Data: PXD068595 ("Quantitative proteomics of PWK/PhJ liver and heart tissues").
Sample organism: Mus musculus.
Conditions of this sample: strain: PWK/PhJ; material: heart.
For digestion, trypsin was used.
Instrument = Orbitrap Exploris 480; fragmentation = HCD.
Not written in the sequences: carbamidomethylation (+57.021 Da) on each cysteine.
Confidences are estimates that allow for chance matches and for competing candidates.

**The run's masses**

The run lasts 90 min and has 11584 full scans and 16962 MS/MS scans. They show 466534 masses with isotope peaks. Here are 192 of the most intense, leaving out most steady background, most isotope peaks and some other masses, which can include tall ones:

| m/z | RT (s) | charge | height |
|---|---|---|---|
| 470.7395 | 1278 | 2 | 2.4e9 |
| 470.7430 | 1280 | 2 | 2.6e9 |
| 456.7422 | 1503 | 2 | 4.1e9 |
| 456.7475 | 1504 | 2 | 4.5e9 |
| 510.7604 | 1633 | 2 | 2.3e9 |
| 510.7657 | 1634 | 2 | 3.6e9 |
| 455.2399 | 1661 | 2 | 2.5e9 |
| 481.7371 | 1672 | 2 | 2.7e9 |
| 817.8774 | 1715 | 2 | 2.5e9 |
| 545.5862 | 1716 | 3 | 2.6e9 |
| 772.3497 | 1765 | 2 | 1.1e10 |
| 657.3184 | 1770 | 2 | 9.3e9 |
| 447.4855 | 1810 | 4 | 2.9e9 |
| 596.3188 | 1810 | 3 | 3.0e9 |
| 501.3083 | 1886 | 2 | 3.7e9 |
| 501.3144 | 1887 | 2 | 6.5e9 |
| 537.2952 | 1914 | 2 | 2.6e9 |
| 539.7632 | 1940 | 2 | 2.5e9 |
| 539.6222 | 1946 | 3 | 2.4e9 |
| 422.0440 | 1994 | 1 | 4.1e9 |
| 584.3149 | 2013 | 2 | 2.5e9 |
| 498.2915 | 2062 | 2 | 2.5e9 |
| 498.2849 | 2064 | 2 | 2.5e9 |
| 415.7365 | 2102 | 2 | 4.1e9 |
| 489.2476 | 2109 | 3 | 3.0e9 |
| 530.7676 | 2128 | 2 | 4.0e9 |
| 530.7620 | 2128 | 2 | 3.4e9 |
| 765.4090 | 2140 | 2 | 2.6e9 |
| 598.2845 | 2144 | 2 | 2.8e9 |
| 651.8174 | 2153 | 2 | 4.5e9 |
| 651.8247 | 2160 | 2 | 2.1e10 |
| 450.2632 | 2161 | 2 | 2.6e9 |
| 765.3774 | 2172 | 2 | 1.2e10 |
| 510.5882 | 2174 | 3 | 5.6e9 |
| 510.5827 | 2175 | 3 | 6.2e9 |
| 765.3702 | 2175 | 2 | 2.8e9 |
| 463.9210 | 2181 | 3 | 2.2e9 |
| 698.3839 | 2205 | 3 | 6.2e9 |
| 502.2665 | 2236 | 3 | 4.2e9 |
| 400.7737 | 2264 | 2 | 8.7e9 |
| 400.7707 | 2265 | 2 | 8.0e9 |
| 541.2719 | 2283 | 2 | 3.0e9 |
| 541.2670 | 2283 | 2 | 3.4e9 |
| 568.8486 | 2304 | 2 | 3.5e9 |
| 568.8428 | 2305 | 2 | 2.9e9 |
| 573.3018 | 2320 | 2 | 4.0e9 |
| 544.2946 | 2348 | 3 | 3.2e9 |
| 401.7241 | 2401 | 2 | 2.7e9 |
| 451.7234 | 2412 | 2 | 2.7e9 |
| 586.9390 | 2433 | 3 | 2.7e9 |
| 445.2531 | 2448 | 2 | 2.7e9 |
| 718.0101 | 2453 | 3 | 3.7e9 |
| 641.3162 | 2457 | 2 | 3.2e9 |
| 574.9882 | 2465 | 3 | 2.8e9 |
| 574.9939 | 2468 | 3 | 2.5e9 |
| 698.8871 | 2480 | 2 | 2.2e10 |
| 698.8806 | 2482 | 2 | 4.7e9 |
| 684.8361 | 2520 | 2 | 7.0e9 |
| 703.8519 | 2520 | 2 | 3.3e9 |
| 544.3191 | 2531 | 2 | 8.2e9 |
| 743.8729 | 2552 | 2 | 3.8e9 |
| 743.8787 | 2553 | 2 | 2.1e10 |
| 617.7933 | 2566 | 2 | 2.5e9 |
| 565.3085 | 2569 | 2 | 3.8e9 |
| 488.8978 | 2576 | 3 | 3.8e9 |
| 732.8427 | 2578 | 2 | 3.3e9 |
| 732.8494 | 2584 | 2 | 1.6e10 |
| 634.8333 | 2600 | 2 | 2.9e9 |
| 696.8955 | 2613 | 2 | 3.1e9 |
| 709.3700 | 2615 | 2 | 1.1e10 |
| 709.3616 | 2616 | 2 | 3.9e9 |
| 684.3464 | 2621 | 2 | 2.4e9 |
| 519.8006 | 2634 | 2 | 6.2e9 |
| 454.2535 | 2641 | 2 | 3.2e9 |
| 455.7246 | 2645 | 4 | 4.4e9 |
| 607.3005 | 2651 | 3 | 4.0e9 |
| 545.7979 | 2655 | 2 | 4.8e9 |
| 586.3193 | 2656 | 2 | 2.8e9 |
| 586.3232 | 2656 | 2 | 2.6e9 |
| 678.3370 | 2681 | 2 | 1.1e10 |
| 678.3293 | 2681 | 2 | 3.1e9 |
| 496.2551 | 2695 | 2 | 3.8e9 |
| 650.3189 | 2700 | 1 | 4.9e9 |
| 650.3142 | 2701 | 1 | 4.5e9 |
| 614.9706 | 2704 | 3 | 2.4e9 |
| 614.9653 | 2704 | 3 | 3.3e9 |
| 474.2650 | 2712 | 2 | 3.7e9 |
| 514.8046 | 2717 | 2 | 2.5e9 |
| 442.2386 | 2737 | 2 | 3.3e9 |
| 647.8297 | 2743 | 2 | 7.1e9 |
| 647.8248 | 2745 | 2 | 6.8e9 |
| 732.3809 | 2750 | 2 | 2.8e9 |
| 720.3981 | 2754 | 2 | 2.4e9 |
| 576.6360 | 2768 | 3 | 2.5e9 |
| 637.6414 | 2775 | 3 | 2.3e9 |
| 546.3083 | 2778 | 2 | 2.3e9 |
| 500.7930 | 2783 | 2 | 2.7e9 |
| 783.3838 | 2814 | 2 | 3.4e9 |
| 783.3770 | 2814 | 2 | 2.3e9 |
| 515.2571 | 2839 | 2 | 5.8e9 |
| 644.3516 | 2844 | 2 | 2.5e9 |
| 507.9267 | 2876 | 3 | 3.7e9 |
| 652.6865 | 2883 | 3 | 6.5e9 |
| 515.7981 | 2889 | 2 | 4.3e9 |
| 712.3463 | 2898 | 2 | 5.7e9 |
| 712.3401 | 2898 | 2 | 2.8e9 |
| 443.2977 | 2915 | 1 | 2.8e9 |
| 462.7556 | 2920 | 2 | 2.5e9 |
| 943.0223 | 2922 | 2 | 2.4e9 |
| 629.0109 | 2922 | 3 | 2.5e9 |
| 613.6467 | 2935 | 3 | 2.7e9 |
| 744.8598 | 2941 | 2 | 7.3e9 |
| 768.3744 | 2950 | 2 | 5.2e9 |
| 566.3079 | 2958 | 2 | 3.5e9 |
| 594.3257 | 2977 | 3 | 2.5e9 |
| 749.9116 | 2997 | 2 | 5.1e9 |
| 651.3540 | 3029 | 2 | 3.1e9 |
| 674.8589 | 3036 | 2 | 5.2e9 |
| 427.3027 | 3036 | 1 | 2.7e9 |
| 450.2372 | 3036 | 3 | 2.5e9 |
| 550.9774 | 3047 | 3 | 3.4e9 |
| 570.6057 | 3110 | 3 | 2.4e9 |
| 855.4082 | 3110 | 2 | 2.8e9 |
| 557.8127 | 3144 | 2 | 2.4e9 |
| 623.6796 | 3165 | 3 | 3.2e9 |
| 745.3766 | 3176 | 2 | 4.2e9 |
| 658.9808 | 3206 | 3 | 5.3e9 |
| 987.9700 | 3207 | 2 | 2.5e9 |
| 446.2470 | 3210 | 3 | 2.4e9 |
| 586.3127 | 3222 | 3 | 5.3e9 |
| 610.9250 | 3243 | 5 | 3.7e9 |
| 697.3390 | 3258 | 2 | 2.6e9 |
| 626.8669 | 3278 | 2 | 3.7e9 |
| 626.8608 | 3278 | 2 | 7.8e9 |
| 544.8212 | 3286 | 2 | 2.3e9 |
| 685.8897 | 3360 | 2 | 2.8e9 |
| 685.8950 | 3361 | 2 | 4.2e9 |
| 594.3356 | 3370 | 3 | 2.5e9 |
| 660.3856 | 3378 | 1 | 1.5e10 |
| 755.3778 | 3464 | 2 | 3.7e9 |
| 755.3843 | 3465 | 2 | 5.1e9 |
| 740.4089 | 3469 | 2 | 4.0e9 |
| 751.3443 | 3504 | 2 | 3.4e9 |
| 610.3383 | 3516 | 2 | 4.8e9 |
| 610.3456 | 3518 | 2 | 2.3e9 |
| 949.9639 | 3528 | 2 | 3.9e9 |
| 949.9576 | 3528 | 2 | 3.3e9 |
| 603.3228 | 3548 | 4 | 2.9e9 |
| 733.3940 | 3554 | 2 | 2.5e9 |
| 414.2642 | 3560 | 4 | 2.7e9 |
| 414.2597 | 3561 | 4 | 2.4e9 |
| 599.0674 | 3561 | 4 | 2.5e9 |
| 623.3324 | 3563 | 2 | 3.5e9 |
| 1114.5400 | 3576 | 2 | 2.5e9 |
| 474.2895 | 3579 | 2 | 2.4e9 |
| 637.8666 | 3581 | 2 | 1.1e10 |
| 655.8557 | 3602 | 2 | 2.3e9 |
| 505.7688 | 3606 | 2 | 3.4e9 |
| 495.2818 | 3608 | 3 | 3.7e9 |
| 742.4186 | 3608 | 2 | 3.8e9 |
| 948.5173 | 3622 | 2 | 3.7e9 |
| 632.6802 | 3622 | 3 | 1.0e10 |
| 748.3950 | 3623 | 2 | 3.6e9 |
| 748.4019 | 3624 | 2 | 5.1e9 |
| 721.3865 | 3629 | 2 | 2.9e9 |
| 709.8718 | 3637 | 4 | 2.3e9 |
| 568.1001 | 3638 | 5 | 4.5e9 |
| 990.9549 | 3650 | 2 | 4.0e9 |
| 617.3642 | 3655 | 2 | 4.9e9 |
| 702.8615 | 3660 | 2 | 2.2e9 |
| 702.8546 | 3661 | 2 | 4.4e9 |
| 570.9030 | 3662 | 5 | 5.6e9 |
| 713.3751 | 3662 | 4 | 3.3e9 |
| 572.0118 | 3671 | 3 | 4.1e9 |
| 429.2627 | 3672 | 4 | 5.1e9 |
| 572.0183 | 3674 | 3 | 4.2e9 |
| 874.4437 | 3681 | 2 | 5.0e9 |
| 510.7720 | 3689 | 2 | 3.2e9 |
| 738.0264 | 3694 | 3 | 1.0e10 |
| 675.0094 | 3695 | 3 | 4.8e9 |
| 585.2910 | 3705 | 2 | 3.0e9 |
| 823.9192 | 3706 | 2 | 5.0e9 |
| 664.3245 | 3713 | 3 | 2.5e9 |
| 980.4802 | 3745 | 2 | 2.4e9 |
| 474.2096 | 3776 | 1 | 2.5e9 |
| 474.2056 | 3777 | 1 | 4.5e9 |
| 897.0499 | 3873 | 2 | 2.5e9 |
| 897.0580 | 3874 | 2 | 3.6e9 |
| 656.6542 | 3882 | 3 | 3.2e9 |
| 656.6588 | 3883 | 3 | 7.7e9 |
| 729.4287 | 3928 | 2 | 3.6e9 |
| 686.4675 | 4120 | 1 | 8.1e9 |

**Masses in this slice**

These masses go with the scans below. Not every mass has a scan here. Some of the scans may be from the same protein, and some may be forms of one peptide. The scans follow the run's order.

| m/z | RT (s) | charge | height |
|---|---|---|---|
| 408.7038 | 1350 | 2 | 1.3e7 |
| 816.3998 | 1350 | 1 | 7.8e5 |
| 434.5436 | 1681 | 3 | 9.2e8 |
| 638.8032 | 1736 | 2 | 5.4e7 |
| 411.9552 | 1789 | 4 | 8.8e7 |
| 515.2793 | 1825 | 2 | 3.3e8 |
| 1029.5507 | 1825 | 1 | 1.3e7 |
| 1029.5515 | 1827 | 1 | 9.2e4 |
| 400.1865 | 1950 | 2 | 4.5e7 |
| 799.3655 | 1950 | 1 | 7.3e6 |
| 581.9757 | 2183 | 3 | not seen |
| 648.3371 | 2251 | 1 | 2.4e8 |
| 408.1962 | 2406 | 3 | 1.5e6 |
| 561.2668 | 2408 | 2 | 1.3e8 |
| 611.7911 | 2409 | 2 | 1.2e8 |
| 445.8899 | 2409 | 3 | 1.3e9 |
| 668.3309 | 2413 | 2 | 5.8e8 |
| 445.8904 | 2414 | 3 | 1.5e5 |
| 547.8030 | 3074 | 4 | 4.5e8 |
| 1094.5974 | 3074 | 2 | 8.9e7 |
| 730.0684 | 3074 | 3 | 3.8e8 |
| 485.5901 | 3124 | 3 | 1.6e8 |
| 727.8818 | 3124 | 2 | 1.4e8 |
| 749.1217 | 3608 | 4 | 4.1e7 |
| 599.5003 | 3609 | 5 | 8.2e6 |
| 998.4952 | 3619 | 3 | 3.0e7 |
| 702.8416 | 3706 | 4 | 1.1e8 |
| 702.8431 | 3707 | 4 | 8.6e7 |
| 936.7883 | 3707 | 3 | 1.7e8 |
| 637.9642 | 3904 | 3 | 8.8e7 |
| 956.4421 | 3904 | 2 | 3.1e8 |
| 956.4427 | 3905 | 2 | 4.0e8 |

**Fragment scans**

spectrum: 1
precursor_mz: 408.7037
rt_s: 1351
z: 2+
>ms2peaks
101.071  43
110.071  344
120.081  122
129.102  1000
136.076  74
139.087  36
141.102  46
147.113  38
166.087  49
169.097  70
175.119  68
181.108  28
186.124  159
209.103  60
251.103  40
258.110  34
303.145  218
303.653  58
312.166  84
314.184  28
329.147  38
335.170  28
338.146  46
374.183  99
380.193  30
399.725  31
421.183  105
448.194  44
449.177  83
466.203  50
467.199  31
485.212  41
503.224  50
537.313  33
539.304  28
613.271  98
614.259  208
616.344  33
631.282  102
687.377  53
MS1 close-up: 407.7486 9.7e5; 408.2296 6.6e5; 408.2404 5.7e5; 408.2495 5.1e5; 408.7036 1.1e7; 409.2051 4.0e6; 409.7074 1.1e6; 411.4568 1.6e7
Best match: GKQEAHF (secure, 99%)
Annotation: 110.071: Imm-H, 303.145: y2+, 614.259: y5-NH3+, 186.124: b2+, 120.081: Imm-F, 631.282: y5+, 374.183: y3+, 613.271: y5-H2O+, 169.097: b2-NH3+, 209.103: int(AH), 503.224: y4+, 466.203: int(QEAH), 166.087: y1+, 338.146: int(EAH), 101.071: Imm-Q, 485.212: y4-H2O+, 329.147: int(QEA), 258.110: int(QE), 380.193: y6++, 181.108: int(AH-CO), 314.184: b3+

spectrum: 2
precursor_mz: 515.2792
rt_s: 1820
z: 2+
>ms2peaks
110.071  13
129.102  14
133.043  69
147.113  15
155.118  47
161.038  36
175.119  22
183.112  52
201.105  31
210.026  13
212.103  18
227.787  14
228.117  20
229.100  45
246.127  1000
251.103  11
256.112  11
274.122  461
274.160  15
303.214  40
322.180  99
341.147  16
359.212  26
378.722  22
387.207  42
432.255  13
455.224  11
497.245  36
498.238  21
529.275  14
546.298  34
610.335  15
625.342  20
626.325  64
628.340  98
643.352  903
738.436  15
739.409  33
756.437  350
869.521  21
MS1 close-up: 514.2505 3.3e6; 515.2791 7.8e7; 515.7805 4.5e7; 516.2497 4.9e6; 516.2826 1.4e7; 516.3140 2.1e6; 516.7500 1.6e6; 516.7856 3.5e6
Best match: CIIPNERK (secure, 99%)
Annotation: 246.127: a2+, 643.352: y5+, 274.122: b2+, 756.437: y6+, 322.180: y5++, 133.043: a1+, 626.325: y5-NH3+, 387.207: b3+, 303.214: y2+, 497.245: int(PNER), 546.298: y4+, 739.409: y6-NH3+, 359.212: a3+, 378.722: y6++, 869.521: y7+, 625.342: y5-H2O+, 212.103: int(PN), 341.147: int(PNE), 147.113: y1+, 129.102: y1-H2O+, 529.275: y4-NH3+, 432.255: y3+, 256.112: b2-H2O+

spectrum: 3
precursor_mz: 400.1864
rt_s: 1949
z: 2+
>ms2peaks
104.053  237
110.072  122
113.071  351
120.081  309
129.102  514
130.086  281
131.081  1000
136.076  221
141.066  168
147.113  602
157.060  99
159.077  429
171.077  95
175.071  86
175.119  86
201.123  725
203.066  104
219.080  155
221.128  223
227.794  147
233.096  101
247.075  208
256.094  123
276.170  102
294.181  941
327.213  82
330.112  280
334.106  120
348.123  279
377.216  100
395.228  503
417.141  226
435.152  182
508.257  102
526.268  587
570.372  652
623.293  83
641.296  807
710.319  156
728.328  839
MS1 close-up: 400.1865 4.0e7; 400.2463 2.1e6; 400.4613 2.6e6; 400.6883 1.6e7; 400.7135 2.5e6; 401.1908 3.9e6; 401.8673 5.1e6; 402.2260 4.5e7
Best match: ASDMTFK (secure, 99%)
Annotation: 131.081: a2+, 294.181: y2+, 728.328: y6+, 641.296: y5+, 147.113: y1+, 526.268: y4+, 129.102: y1-H2O+, 395.228: y3+, 159.077: b2+, 120.081: Imm-F, 130.086: y1-NH3+, 330.112: int(DMT-H2O), 348.123: int(DMT), 104.053: Imm-M, 247.075: int(DM), 435.152: int(SDMT), 141.066: b2-H2O+, 710.319: y6-H2O+, 219.080: int(DM-CO), 256.094: b3-H2O+, 334.106: int(SDM), 203.066: int(SD), 508.257: y4-H2O+, 276.170: y2-H2O+, 233.096: int(MT), 377.216: y3-H2O+, 175.071: int(SD-CO)

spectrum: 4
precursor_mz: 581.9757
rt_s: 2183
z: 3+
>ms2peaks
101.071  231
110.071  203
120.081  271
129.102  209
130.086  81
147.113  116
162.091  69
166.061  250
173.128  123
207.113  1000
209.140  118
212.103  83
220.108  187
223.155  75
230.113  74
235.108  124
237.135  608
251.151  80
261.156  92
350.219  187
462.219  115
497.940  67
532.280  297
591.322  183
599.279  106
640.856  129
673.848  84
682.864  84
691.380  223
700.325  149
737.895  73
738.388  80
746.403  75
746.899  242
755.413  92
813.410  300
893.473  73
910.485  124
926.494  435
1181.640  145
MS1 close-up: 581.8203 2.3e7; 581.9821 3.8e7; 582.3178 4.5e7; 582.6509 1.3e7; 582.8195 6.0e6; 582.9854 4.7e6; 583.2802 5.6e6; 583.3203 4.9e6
Best match: SFQTVSALHRENLNK (secure, 99%)
Annotation: 207.113: a2+, 120.081: Imm-F, 746.899: y13-NH3++, 101.071: Imm-Q, 691.380: y12++, 129.102: y1-H2O+, 110.071: Imm-H, 591.322: y10++, 1181.640: y10+, 640.856: y11++, 235.108: b2+, 910.485: y7+, 147.113: y1+, 755.413: y13++, 261.156: y2+, 682.864: y12-NH3++, 212.103: int(QT-H2O), 130.086: y1-NH3+, 251.151: int(LH), 746.403: y13-H2O++, 223.155: int(LH-CO), 230.113: int(QT)

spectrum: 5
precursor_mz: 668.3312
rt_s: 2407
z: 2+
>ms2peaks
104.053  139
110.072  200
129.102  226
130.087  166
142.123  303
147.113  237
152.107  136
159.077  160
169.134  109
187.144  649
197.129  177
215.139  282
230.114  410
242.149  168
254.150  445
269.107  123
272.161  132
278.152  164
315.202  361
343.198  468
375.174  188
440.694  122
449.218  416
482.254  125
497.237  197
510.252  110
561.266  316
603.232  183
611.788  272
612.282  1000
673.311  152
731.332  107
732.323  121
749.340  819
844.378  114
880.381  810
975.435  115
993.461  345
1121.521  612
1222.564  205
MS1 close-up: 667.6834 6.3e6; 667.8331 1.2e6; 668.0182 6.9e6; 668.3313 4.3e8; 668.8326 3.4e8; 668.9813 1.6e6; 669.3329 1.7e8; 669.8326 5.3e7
Best match: LTGAIMHYGNMK (secure, 99%)
Annotation: 612.282: y5+, 749.340: y6+, 880.381: y7+, 187.144: a2+, 1121.521: y10+, 343.198: b4+, 254.150: b3-H2O+, 449.218: y4+, 230.114: int(TGA), 315.202: a4+, 993.461: y8+, 561.266: y10++, 215.139: b2+, 611.788: y11++, 147.113: y1+, 129.102: y1-H2O+, 1222.564: y11+, 110.072: Imm-H, 497.237: y8++, 375.174: y6++, 197.129: b2-H2O+, 242.149: int(GAI), 130.087: y1-NH3+, 278.152: y2+, 159.077: int(TG), 104.053: Imm-M, 272.161: b3+, 269.107: int(MH), 440.694: y7++

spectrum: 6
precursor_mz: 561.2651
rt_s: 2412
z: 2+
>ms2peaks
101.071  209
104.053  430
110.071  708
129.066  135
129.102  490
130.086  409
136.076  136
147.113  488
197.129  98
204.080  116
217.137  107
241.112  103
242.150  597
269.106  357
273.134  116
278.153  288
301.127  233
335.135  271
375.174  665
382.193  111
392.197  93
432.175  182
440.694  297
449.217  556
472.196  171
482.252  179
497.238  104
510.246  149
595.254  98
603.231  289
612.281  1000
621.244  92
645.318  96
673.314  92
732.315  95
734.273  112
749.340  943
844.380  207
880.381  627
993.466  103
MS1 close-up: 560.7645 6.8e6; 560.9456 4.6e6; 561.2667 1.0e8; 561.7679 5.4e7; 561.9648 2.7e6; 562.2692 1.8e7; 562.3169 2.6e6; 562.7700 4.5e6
Against scan 5, this peptide measures about 214.13 Da lighter. The peaks in common include that scan's y4+, y5+, y6+, y6++, y7+, y7++, y8+ and y8++. Moved by the same mass: scan 5's b4+ to 129.066 (b2+ here).
Best match: GAIMHYGNMK (secure, 99%)
Annotation: 612.281: y5+, 749.340: y6+, 110.071: Imm-H, 375.174: y6++, 880.381: y7+, 242.150: b3+, 449.217: y4+, 129.102: y1-H2O+, 147.113: y1+, 104.053: Imm-M, 130.086: y1-NH3+, 269.106: int(MH), 440.694: y7++, 278.153: y2+, 335.135: int(YGN), 301.127: int(HY), 101.071: a2+, 844.380: b8+, 482.252: a5+, 472.196: int(HYGN), 510.246: b5+, 136.076: Imm-Y, 129.066: b2+, 273.134: int(HY-CO), 382.193: int(IMH), 497.238: y8++, 241.112: int(MH-CO), 993.466: y8+, 595.254: y5-NH3+, 645.318: a6+, 732.315: y6-NH3+, 392.197: y3+, 673.314: b6+

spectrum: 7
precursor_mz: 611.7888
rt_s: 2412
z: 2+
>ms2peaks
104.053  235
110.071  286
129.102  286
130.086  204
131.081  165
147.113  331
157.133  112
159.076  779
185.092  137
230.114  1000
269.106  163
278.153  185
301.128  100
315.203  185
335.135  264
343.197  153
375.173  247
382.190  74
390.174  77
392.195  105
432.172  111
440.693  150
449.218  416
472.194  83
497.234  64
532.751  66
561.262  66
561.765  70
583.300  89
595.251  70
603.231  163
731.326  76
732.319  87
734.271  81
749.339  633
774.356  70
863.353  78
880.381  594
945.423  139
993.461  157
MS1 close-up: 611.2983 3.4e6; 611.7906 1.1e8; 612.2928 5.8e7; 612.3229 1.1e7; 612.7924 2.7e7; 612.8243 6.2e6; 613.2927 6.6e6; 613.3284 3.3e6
Against scan 6, this peptide measures about 101.05 Da heavier. The two peak together, so the shorter may have broken off the longer in the ion source. Shared peaks include scan 6's y3+, y4+, y6+, y6++, y7+, y7++, y8+ and y8++. Shifted by that mass: that scan's b2+ to 230.114 (b3+ here), b3+ to 343.197 (b4+ here), b6+ to 774.356 (b7+ here), b8+ to 945.423 (b9+ here).
Best match: TGAIMHYGNMK (secure, 99%)
Annotation: 230.114: b3+, 159.076: b2+, 749.339: y6+, 880.381: y7+, 449.218: y4+, 147.113: y1+, 110.071: Imm-H, 129.102: y1-H2O+, 335.135: int(YGN), 375.173: y6++, 104.053: Imm-M, 130.086: y1-NH3+, 315.203: a4+, 278.153: y2+, 131.081: a2+, 269.106: int(MH), 993.461: y8+, 343.197: b4+, 440.693: y7++, 945.423: b9+, 432.172: int(MHY), 392.195: y3+, 301.128: int(HY), 732.319: y6-NH3+, 472.194: int(HYGN), 863.353: y7-NH3+, 382.190: int(IMH), 595.251: y5-NH3+, 774.356: b7+, 561.765: y10++ iso1, 561.262: y10++, 532.751: y9++, 497.234: y8++

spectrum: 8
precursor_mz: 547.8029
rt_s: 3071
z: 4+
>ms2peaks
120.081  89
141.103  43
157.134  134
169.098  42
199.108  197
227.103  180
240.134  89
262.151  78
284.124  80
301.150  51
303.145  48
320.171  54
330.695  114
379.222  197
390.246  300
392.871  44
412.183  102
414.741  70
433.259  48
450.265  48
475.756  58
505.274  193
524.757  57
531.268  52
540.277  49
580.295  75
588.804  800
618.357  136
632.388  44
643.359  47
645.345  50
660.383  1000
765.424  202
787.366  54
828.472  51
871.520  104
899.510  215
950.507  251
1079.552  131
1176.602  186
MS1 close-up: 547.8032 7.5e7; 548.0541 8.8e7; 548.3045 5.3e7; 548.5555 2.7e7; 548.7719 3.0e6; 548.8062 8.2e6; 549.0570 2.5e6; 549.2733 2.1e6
Best match: YRILNPAAIPEGQFIDSRK (secure, 99%)
Annotation: 660.383: b5+, 588.804: y10++, 390.246: y3+, 950.507: y8+, 899.510: b8+, 765.424: y6+, 199.108: int(PE-CO), 379.222: b6++, 505.274: y4+, 1176.602: y10+, 227.103: int(PE), 618.357: y5+, 1079.552: y9+, 330.695: b5++, 871.520: a8+, 412.183: int(PEGQ), 120.081: Imm-F, 240.134: int(PAA), 284.124: int(PEG), 580.295: y10-NH3++, 414.741: b7++, 475.756: y8++, 320.171: b2+, 531.268: y9-H2O++, 828.472: b7+, 645.345: y11++, 540.277: y9++, 433.259: b3+, 303.145: b2-NH3+, 643.359: b5-NH3+, 392.871: y10+++, 632.388: a5+, 169.098: y4+++

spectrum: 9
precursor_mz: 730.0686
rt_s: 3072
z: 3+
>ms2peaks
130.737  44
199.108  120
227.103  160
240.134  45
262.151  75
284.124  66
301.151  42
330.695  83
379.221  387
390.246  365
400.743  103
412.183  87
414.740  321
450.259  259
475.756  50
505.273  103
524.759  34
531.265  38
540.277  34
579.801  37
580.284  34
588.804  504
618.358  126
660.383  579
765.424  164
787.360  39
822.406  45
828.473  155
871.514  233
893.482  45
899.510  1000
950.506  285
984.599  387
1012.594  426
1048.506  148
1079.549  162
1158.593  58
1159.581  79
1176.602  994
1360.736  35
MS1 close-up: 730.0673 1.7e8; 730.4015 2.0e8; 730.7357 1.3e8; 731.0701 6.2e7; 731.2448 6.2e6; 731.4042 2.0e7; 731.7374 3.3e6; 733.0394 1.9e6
Same neutral mass as scan 8, at another charge and at about the same time. Shared peaks include scan 8's y5+, y6+, y8+, y8++, y9+, y9++, y10+ and y10++.
Best match: YRILNPAAIPEGQFIDSRK (secure, 99%)
Annotation: 899.510: b8+, 1176.602: y10+, 660.383: b5+, 588.804: y10++, 1012.594: b9+, 379.221: b6++, 984.599: a9+, 390.246: y3+, 414.740: b7++, 950.506: y8+, 450.259: b8++, 871.514: a8+, 765.424: y6+, 1079.549: y9+, 227.103: int(PE), 828.473: b7+, 618.358: y5+, 199.108: int(PE-CO), 505.273: y4+, 412.183: int(PEGQ), 330.695: b5++, 1159.581: y10-NH3+, 284.124: int(PEG), 1158.593: y10-H2O+, 475.756: y8++, 893.482: y7+, 240.134: int(PAA), 579.801: y10-H2O++, 540.277: y9++

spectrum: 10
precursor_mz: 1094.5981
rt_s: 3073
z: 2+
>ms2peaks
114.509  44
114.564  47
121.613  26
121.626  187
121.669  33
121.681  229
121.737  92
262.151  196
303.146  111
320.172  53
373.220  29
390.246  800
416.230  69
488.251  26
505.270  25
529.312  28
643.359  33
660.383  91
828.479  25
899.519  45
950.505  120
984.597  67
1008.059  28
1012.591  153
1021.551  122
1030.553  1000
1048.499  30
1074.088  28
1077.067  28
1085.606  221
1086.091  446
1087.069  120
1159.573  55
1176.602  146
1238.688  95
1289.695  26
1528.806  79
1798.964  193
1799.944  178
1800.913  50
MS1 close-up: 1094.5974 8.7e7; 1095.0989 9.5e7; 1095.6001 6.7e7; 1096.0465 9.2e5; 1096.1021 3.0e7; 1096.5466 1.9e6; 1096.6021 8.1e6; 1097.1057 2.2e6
Same neutral mass as scan 8, in a different charge state and at about the same time. The peaks in common include that scan's b2+, b5+, b7+, b8+, y3+, y4+, y8+ and y10+.
Best match: YRILNPAAIPEGQFIDSRK (secure, 99%)
Annotation: 390.246: y3+, 1086.091: parent-NH3++, 1085.606: parent-H2O++, 1798.964: b16+, 1012.591: b9+, 1176.602: y10+, 1021.551: b18++, 950.505: y8+, 303.146: b2-NH3+, 1238.688: b11+, 660.383: b5+, 1528.806: y14+, 416.230: b3-NH3+, 984.597: a9+, 1159.573: y10-NH3+, 320.172: b2+, 899.519: b8+, 643.359: b5-NH3+, 373.220: y3-NH3+, 529.312: b4-NH3+, 1289.695: y11+, 488.251: y4-NH3+, 505.270: y4+, 828.479: b7+

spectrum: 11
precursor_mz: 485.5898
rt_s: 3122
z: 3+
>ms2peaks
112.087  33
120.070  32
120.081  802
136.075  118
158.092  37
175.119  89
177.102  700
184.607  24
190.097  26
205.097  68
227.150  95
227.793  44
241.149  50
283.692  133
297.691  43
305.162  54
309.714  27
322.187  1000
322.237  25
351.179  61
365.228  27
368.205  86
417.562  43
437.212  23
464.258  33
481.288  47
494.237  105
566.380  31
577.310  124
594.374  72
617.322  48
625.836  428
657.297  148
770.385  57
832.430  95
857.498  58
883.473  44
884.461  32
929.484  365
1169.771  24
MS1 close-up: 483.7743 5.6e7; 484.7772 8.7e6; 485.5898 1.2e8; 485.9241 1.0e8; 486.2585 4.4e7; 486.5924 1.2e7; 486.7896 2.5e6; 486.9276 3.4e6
Best match: GFPNRILYGDFR (secure, 99%)
Annotation: 322.187: y2+, 120.081: Imm-F, 177.102: a2+, 625.836: y10++, 657.297: y5+, 577.310: y9++, 136.075: Imm-Y, 494.237: y4+, 175.119: y1+, 368.205: int(PNR), 594.374: int(PNRIL), 205.097: b2+, 770.385: y6+, 305.162: y2-NH3+, 617.322: y10-NH3++, 481.288: int(PNRI), 883.473: y7+, 417.562: y10+++, 158.092: y1-NH3+, 112.087: Imm-R-NH3, 437.212: y3+

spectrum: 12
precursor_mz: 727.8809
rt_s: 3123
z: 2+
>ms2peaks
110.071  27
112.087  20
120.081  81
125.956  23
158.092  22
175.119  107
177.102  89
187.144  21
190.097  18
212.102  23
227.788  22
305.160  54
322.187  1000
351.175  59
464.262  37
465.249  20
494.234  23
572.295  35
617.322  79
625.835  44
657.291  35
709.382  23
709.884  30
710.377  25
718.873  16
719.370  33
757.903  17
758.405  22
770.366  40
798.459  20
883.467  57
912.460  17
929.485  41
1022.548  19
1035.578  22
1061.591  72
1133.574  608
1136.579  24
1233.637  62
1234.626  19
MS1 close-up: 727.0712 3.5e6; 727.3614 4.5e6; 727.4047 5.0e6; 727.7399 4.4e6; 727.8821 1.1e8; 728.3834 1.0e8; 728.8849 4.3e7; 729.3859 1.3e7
The same neutral mass as scan 11, in a different charge state and at about the same time. Shared peaks include scan 11's y1+, y2+, y4+, y7+ and y10++.
Best match: GFPNRILYGDFR (secure, 99%)
Annotation: 322.187: y2+, 1133.574: b10+, 175.119: y1+, 177.102: a2+, 120.081: Imm-F, 617.322: y10-NH3++, 1233.637: y10-NH3+, 883.467: y7+, 305.160: y2-NH3+, 625.835: y10++, 572.295: b5+, 719.370: parent-NH3++, 1136.579: y9-NH3+, 212.102: int(PN), 494.234: y4+, 158.092: y1-NH3+, 798.459: b7+, 112.087: Imm-R-NH3, 1022.548: y8-NH3+, 718.873: parent-H2O++

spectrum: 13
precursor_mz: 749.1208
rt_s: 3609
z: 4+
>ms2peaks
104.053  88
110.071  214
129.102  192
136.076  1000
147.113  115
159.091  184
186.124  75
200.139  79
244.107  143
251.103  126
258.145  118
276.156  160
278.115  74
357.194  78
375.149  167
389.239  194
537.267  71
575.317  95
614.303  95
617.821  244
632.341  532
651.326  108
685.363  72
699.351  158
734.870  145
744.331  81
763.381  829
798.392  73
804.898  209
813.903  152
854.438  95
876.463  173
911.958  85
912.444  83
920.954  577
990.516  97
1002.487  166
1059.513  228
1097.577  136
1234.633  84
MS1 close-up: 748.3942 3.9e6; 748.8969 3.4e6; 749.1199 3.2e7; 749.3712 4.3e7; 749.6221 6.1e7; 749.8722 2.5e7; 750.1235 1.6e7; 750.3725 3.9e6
Best match: GKQEAHFSLVHYAGTVDYNIMGWLEK (secure, 99%)
Annotation: 136.076: Imm-Y, 763.381: y6+, 920.954: b17++, 632.341: y5+, 617.821: b11++, 1059.513: b19++, 110.071: Imm-H, 804.898: b15-H2O++, 389.239: y3+, 129.102: y1-H2O+, 159.091: Imm-W, 876.463: y7+, 375.149: int(MGW), 1002.487: b18++, 276.156: y2+, 699.351: b12++, 813.903: b15++, 734.870: b13++, 244.107: int(GW), 1097.577: b10+, 258.145: y2-H2O+, 147.113: y1+, 651.326: b6+, 990.516: y8+, 575.317: y4+, 614.303: b17+++, 854.438: b16-H2O++, 104.053: Imm-M, 1234.633: b11+, 912.444: b17-NH3++, 357.194: int(GWL), 186.124: b2+, 278.115: int(YN), 798.392: b7+

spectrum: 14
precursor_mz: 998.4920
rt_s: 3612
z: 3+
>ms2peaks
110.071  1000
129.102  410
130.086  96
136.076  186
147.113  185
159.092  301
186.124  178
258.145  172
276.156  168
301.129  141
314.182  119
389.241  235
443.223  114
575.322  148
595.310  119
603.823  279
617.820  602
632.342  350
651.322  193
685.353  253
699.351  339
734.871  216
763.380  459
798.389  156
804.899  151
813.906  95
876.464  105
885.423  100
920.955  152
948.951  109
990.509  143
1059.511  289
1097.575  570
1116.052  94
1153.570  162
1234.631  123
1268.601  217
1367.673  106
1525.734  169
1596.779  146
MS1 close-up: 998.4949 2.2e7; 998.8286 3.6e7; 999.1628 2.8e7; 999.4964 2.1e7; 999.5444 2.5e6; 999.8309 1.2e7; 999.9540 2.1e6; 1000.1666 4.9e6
Same neutral mass as scan 13, in a different charge state and at about the same time. The peaks in common include scan 13's y1+, y2+, y3+, y4+, y5+, y6+, y7+ and y8+.
Best match: GKQEAHFSLVHYAGTVDYNIMGWLEK (secure, 99%)
Annotation: 110.071: Imm-H, 617.820: b11++, 1097.575: b10+, 763.380: y6+, 129.102: y1-H2O+, 632.342: y5+, 699.351: b12++, 159.092: Imm-W, 1059.511: b19++, 389.241: y3+, 1268.601: y10+, 734.871: b13++, 651.322: b6+, 136.076: Imm-Y, 147.113: y1+, 186.124: b2+, 258.145: y2-H2O+, 276.156: y2+, 1153.570: y9+, 798.389: b7+, 920.955: b17++, 804.899: b15-H2O++, 575.322: y4+, 1596.779: y14+, 990.509: y8+, 301.129: int(HY), 1234.631: b11+, 314.182: b3+, 443.223: b4+, 948.951: y16++, 1367.673: y11+, 876.464: y7+, 885.423: b8+, 130.086: y1-NH3+, 813.906: b15++, 1116.052: b20++

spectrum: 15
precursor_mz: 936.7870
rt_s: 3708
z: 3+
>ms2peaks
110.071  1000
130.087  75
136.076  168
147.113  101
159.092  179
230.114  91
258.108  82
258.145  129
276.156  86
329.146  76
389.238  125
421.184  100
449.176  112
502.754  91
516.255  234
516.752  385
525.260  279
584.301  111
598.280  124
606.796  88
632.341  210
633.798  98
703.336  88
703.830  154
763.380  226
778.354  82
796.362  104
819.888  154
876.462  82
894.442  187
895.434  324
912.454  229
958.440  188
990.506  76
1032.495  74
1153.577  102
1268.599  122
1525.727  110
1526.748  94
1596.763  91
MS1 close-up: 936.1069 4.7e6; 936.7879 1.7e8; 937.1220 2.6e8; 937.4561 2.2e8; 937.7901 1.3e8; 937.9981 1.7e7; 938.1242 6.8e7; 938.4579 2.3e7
Relative to scan 13, the neutral mass is about 185.11 Da lighter. Shared peaks include scan 13's y1+, y2+, y3+, y5+, y6+, y7+ and y8+. Moved by the same mass, divided by the ion's charge: scan 13's b10+ to 912.454 (b8+ here), b11++ to 525.260 (b9++ here), b12++ to 606.796 (b10++ here).
Best match: QEAHFSLVHYAGTVDYNIMGWLEK (secure, 99%)
Annotation: 110.071: Imm-H, 516.752: b9-NH3++, 895.434: b8-NH3+, 525.260: b9++, 516.255: b9-H2O++, 912.454: b8+, 763.380: y6+, 632.341: y5+, 958.440: b17-NH3++, 894.442: b8-H2O+, 159.092: Imm-W, 136.076: Imm-Y, 819.888: b15-NH3++, 258.145: y2-H2O+, 389.238: y3+, 598.280: b10-NH3++, 1268.599: y10+, 449.176: b4-NH3+, 1525.727: y13+, 796.362: b7-NH3+, 1153.577: y9+, 147.113: y1+, 633.798: b11-NH3++, 230.114: a2+, 1596.763: y14+, 606.796: b10++, 276.156: y2+, 876.462: y7+, 258.108: b2+, 329.146: b3+, 990.506: y8+, 130.087: y1-NH3+, 1032.495: b9-NH3+

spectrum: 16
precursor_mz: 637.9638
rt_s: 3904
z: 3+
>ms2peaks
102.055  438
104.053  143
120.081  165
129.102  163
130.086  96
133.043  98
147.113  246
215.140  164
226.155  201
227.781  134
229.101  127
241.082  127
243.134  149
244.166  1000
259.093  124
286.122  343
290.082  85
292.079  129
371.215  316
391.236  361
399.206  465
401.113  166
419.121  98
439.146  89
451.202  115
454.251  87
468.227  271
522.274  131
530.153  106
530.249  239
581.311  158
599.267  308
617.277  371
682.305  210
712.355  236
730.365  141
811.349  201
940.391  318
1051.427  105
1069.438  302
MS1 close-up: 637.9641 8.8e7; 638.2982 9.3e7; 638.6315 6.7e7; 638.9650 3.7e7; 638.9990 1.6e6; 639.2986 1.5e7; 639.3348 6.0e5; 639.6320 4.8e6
Best match: PMGIMSILEEECMFPK (secure, 99%)
Annotation: 244.166: y2+, 399.206: b4+, 102.055: Imm-E, 617.277: b6+, 391.236: y3+, 286.122: b3+, 940.391: y7+, 599.267: b6-H2O+, 1069.438: y8+, 147.113: y1+, 530.249: b5+, 712.355: b7-H2O+, 682.305: y5+, 226.155: y2-H2O+, 811.349: y6+, 401.113: int(EEC-H2O), 120.081: Imm-F, 215.140: int(LE-CO), 129.102: y1-H2O+, 243.134: int(LE), 104.053: Imm-M, 730.365: b7+, 522.274: y4+, 292.079: int(CM), 229.101: b2+, 241.082: int(EE-H2O), 259.093: int(EE), 1051.427: y8-H2O+, 133.043: Imm-C(cam), 419.121: int(EEC), 130.086: y1-NH3+, 439.146: int(CMF), 290.082: int(EC)

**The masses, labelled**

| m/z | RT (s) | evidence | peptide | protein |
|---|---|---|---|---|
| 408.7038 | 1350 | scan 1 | GKQEAHF | Myh6 (or a close relative) |
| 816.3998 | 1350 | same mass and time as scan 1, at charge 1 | GKQEAHF | Myh6 (or a close relative) |
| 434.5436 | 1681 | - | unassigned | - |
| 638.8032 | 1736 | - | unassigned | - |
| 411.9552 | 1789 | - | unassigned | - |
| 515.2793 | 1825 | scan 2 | CIIPNERK | Myh6 |
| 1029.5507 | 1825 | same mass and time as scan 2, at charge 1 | CIIPNERK | Myh6 |
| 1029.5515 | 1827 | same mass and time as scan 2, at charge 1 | CIIPNERK | Myh6 |
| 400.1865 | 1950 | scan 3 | ASDMTFK | Myh6 |
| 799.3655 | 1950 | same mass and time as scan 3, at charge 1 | ASDMTFK | Myh6 |
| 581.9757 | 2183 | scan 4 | SFQTVSALHRENLNK | Myh6 (or a close relative) |
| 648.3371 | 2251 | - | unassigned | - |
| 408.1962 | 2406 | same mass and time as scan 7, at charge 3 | TGAIMHYGNMK | Myh6 |
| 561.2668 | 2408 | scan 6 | GAIMHYGNMK | Myh6 |
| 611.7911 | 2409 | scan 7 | TGAIMHYGNMK | Myh6 |
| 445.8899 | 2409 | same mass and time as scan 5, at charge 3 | LTGAIMHYGNMK | Myh6 |
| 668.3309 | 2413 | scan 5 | LTGAIMHYGNMK | Myh6 |
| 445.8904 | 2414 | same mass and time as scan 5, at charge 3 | LTGAIMHYGNMK | Myh6 |
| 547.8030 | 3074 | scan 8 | YRILNPAAIPEGQFIDSRK | Myh6 (or a close relative) |
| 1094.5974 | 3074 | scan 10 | YRILNPAAIPEGQFIDSRK | Myh6 (or a close relative) |
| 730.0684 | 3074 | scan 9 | YRILNPAAIPEGQFIDSRK | Myh6 (or a close relative) |
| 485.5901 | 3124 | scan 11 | GFPNRILYGDFR | Myh6 (or a close relative) |
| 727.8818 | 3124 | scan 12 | GFPNRILYGDFR | Myh6 (or a close relative) |
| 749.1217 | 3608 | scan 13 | GKQEAHFSLVHYAGTVDYNIMGWLEK | Myh6 |
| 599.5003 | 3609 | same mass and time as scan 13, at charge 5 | GKQEAHFSLVHYAGTVDYNIMGWLEK | Myh6 |
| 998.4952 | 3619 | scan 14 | GKQEAHFSLVHYAGTVDYNIMGWLEK | Myh6 |
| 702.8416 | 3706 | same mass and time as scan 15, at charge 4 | QEAHFSLVHYAGTVDYNIMGWLEK | Myh6 |
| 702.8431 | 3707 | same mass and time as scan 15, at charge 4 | QEAHFSLVHYAGTVDYNIMGWLEK | Myh6 |
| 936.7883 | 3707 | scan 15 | QEAHFSLVHYAGTVDYNIMGWLEK | Myh6 |
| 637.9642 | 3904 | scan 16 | PMGIMSILEEECMFPK | Myh6 (or a close relative) |
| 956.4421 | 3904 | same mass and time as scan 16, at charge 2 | PMGIMSILEEECMFPK | Myh6 (or a close relative) |
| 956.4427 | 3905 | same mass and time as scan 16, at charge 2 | PMGIMSILEEECMFPK | Myh6 (or a close relative) |

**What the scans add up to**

- Scans 1, 2, 3, 4, 5, 6, 7, 8, 9, 10, 11, 12, 13, 14, 15 and 16: 12 peptides of Myosin-6 (Myh6, Q02566). These scans cover residues 353-364, 528-550, 572-597, 645-659, 674-681, 710-721 and 724-742 of its 1938 residues. 5 of the peptides could also come from a close relative.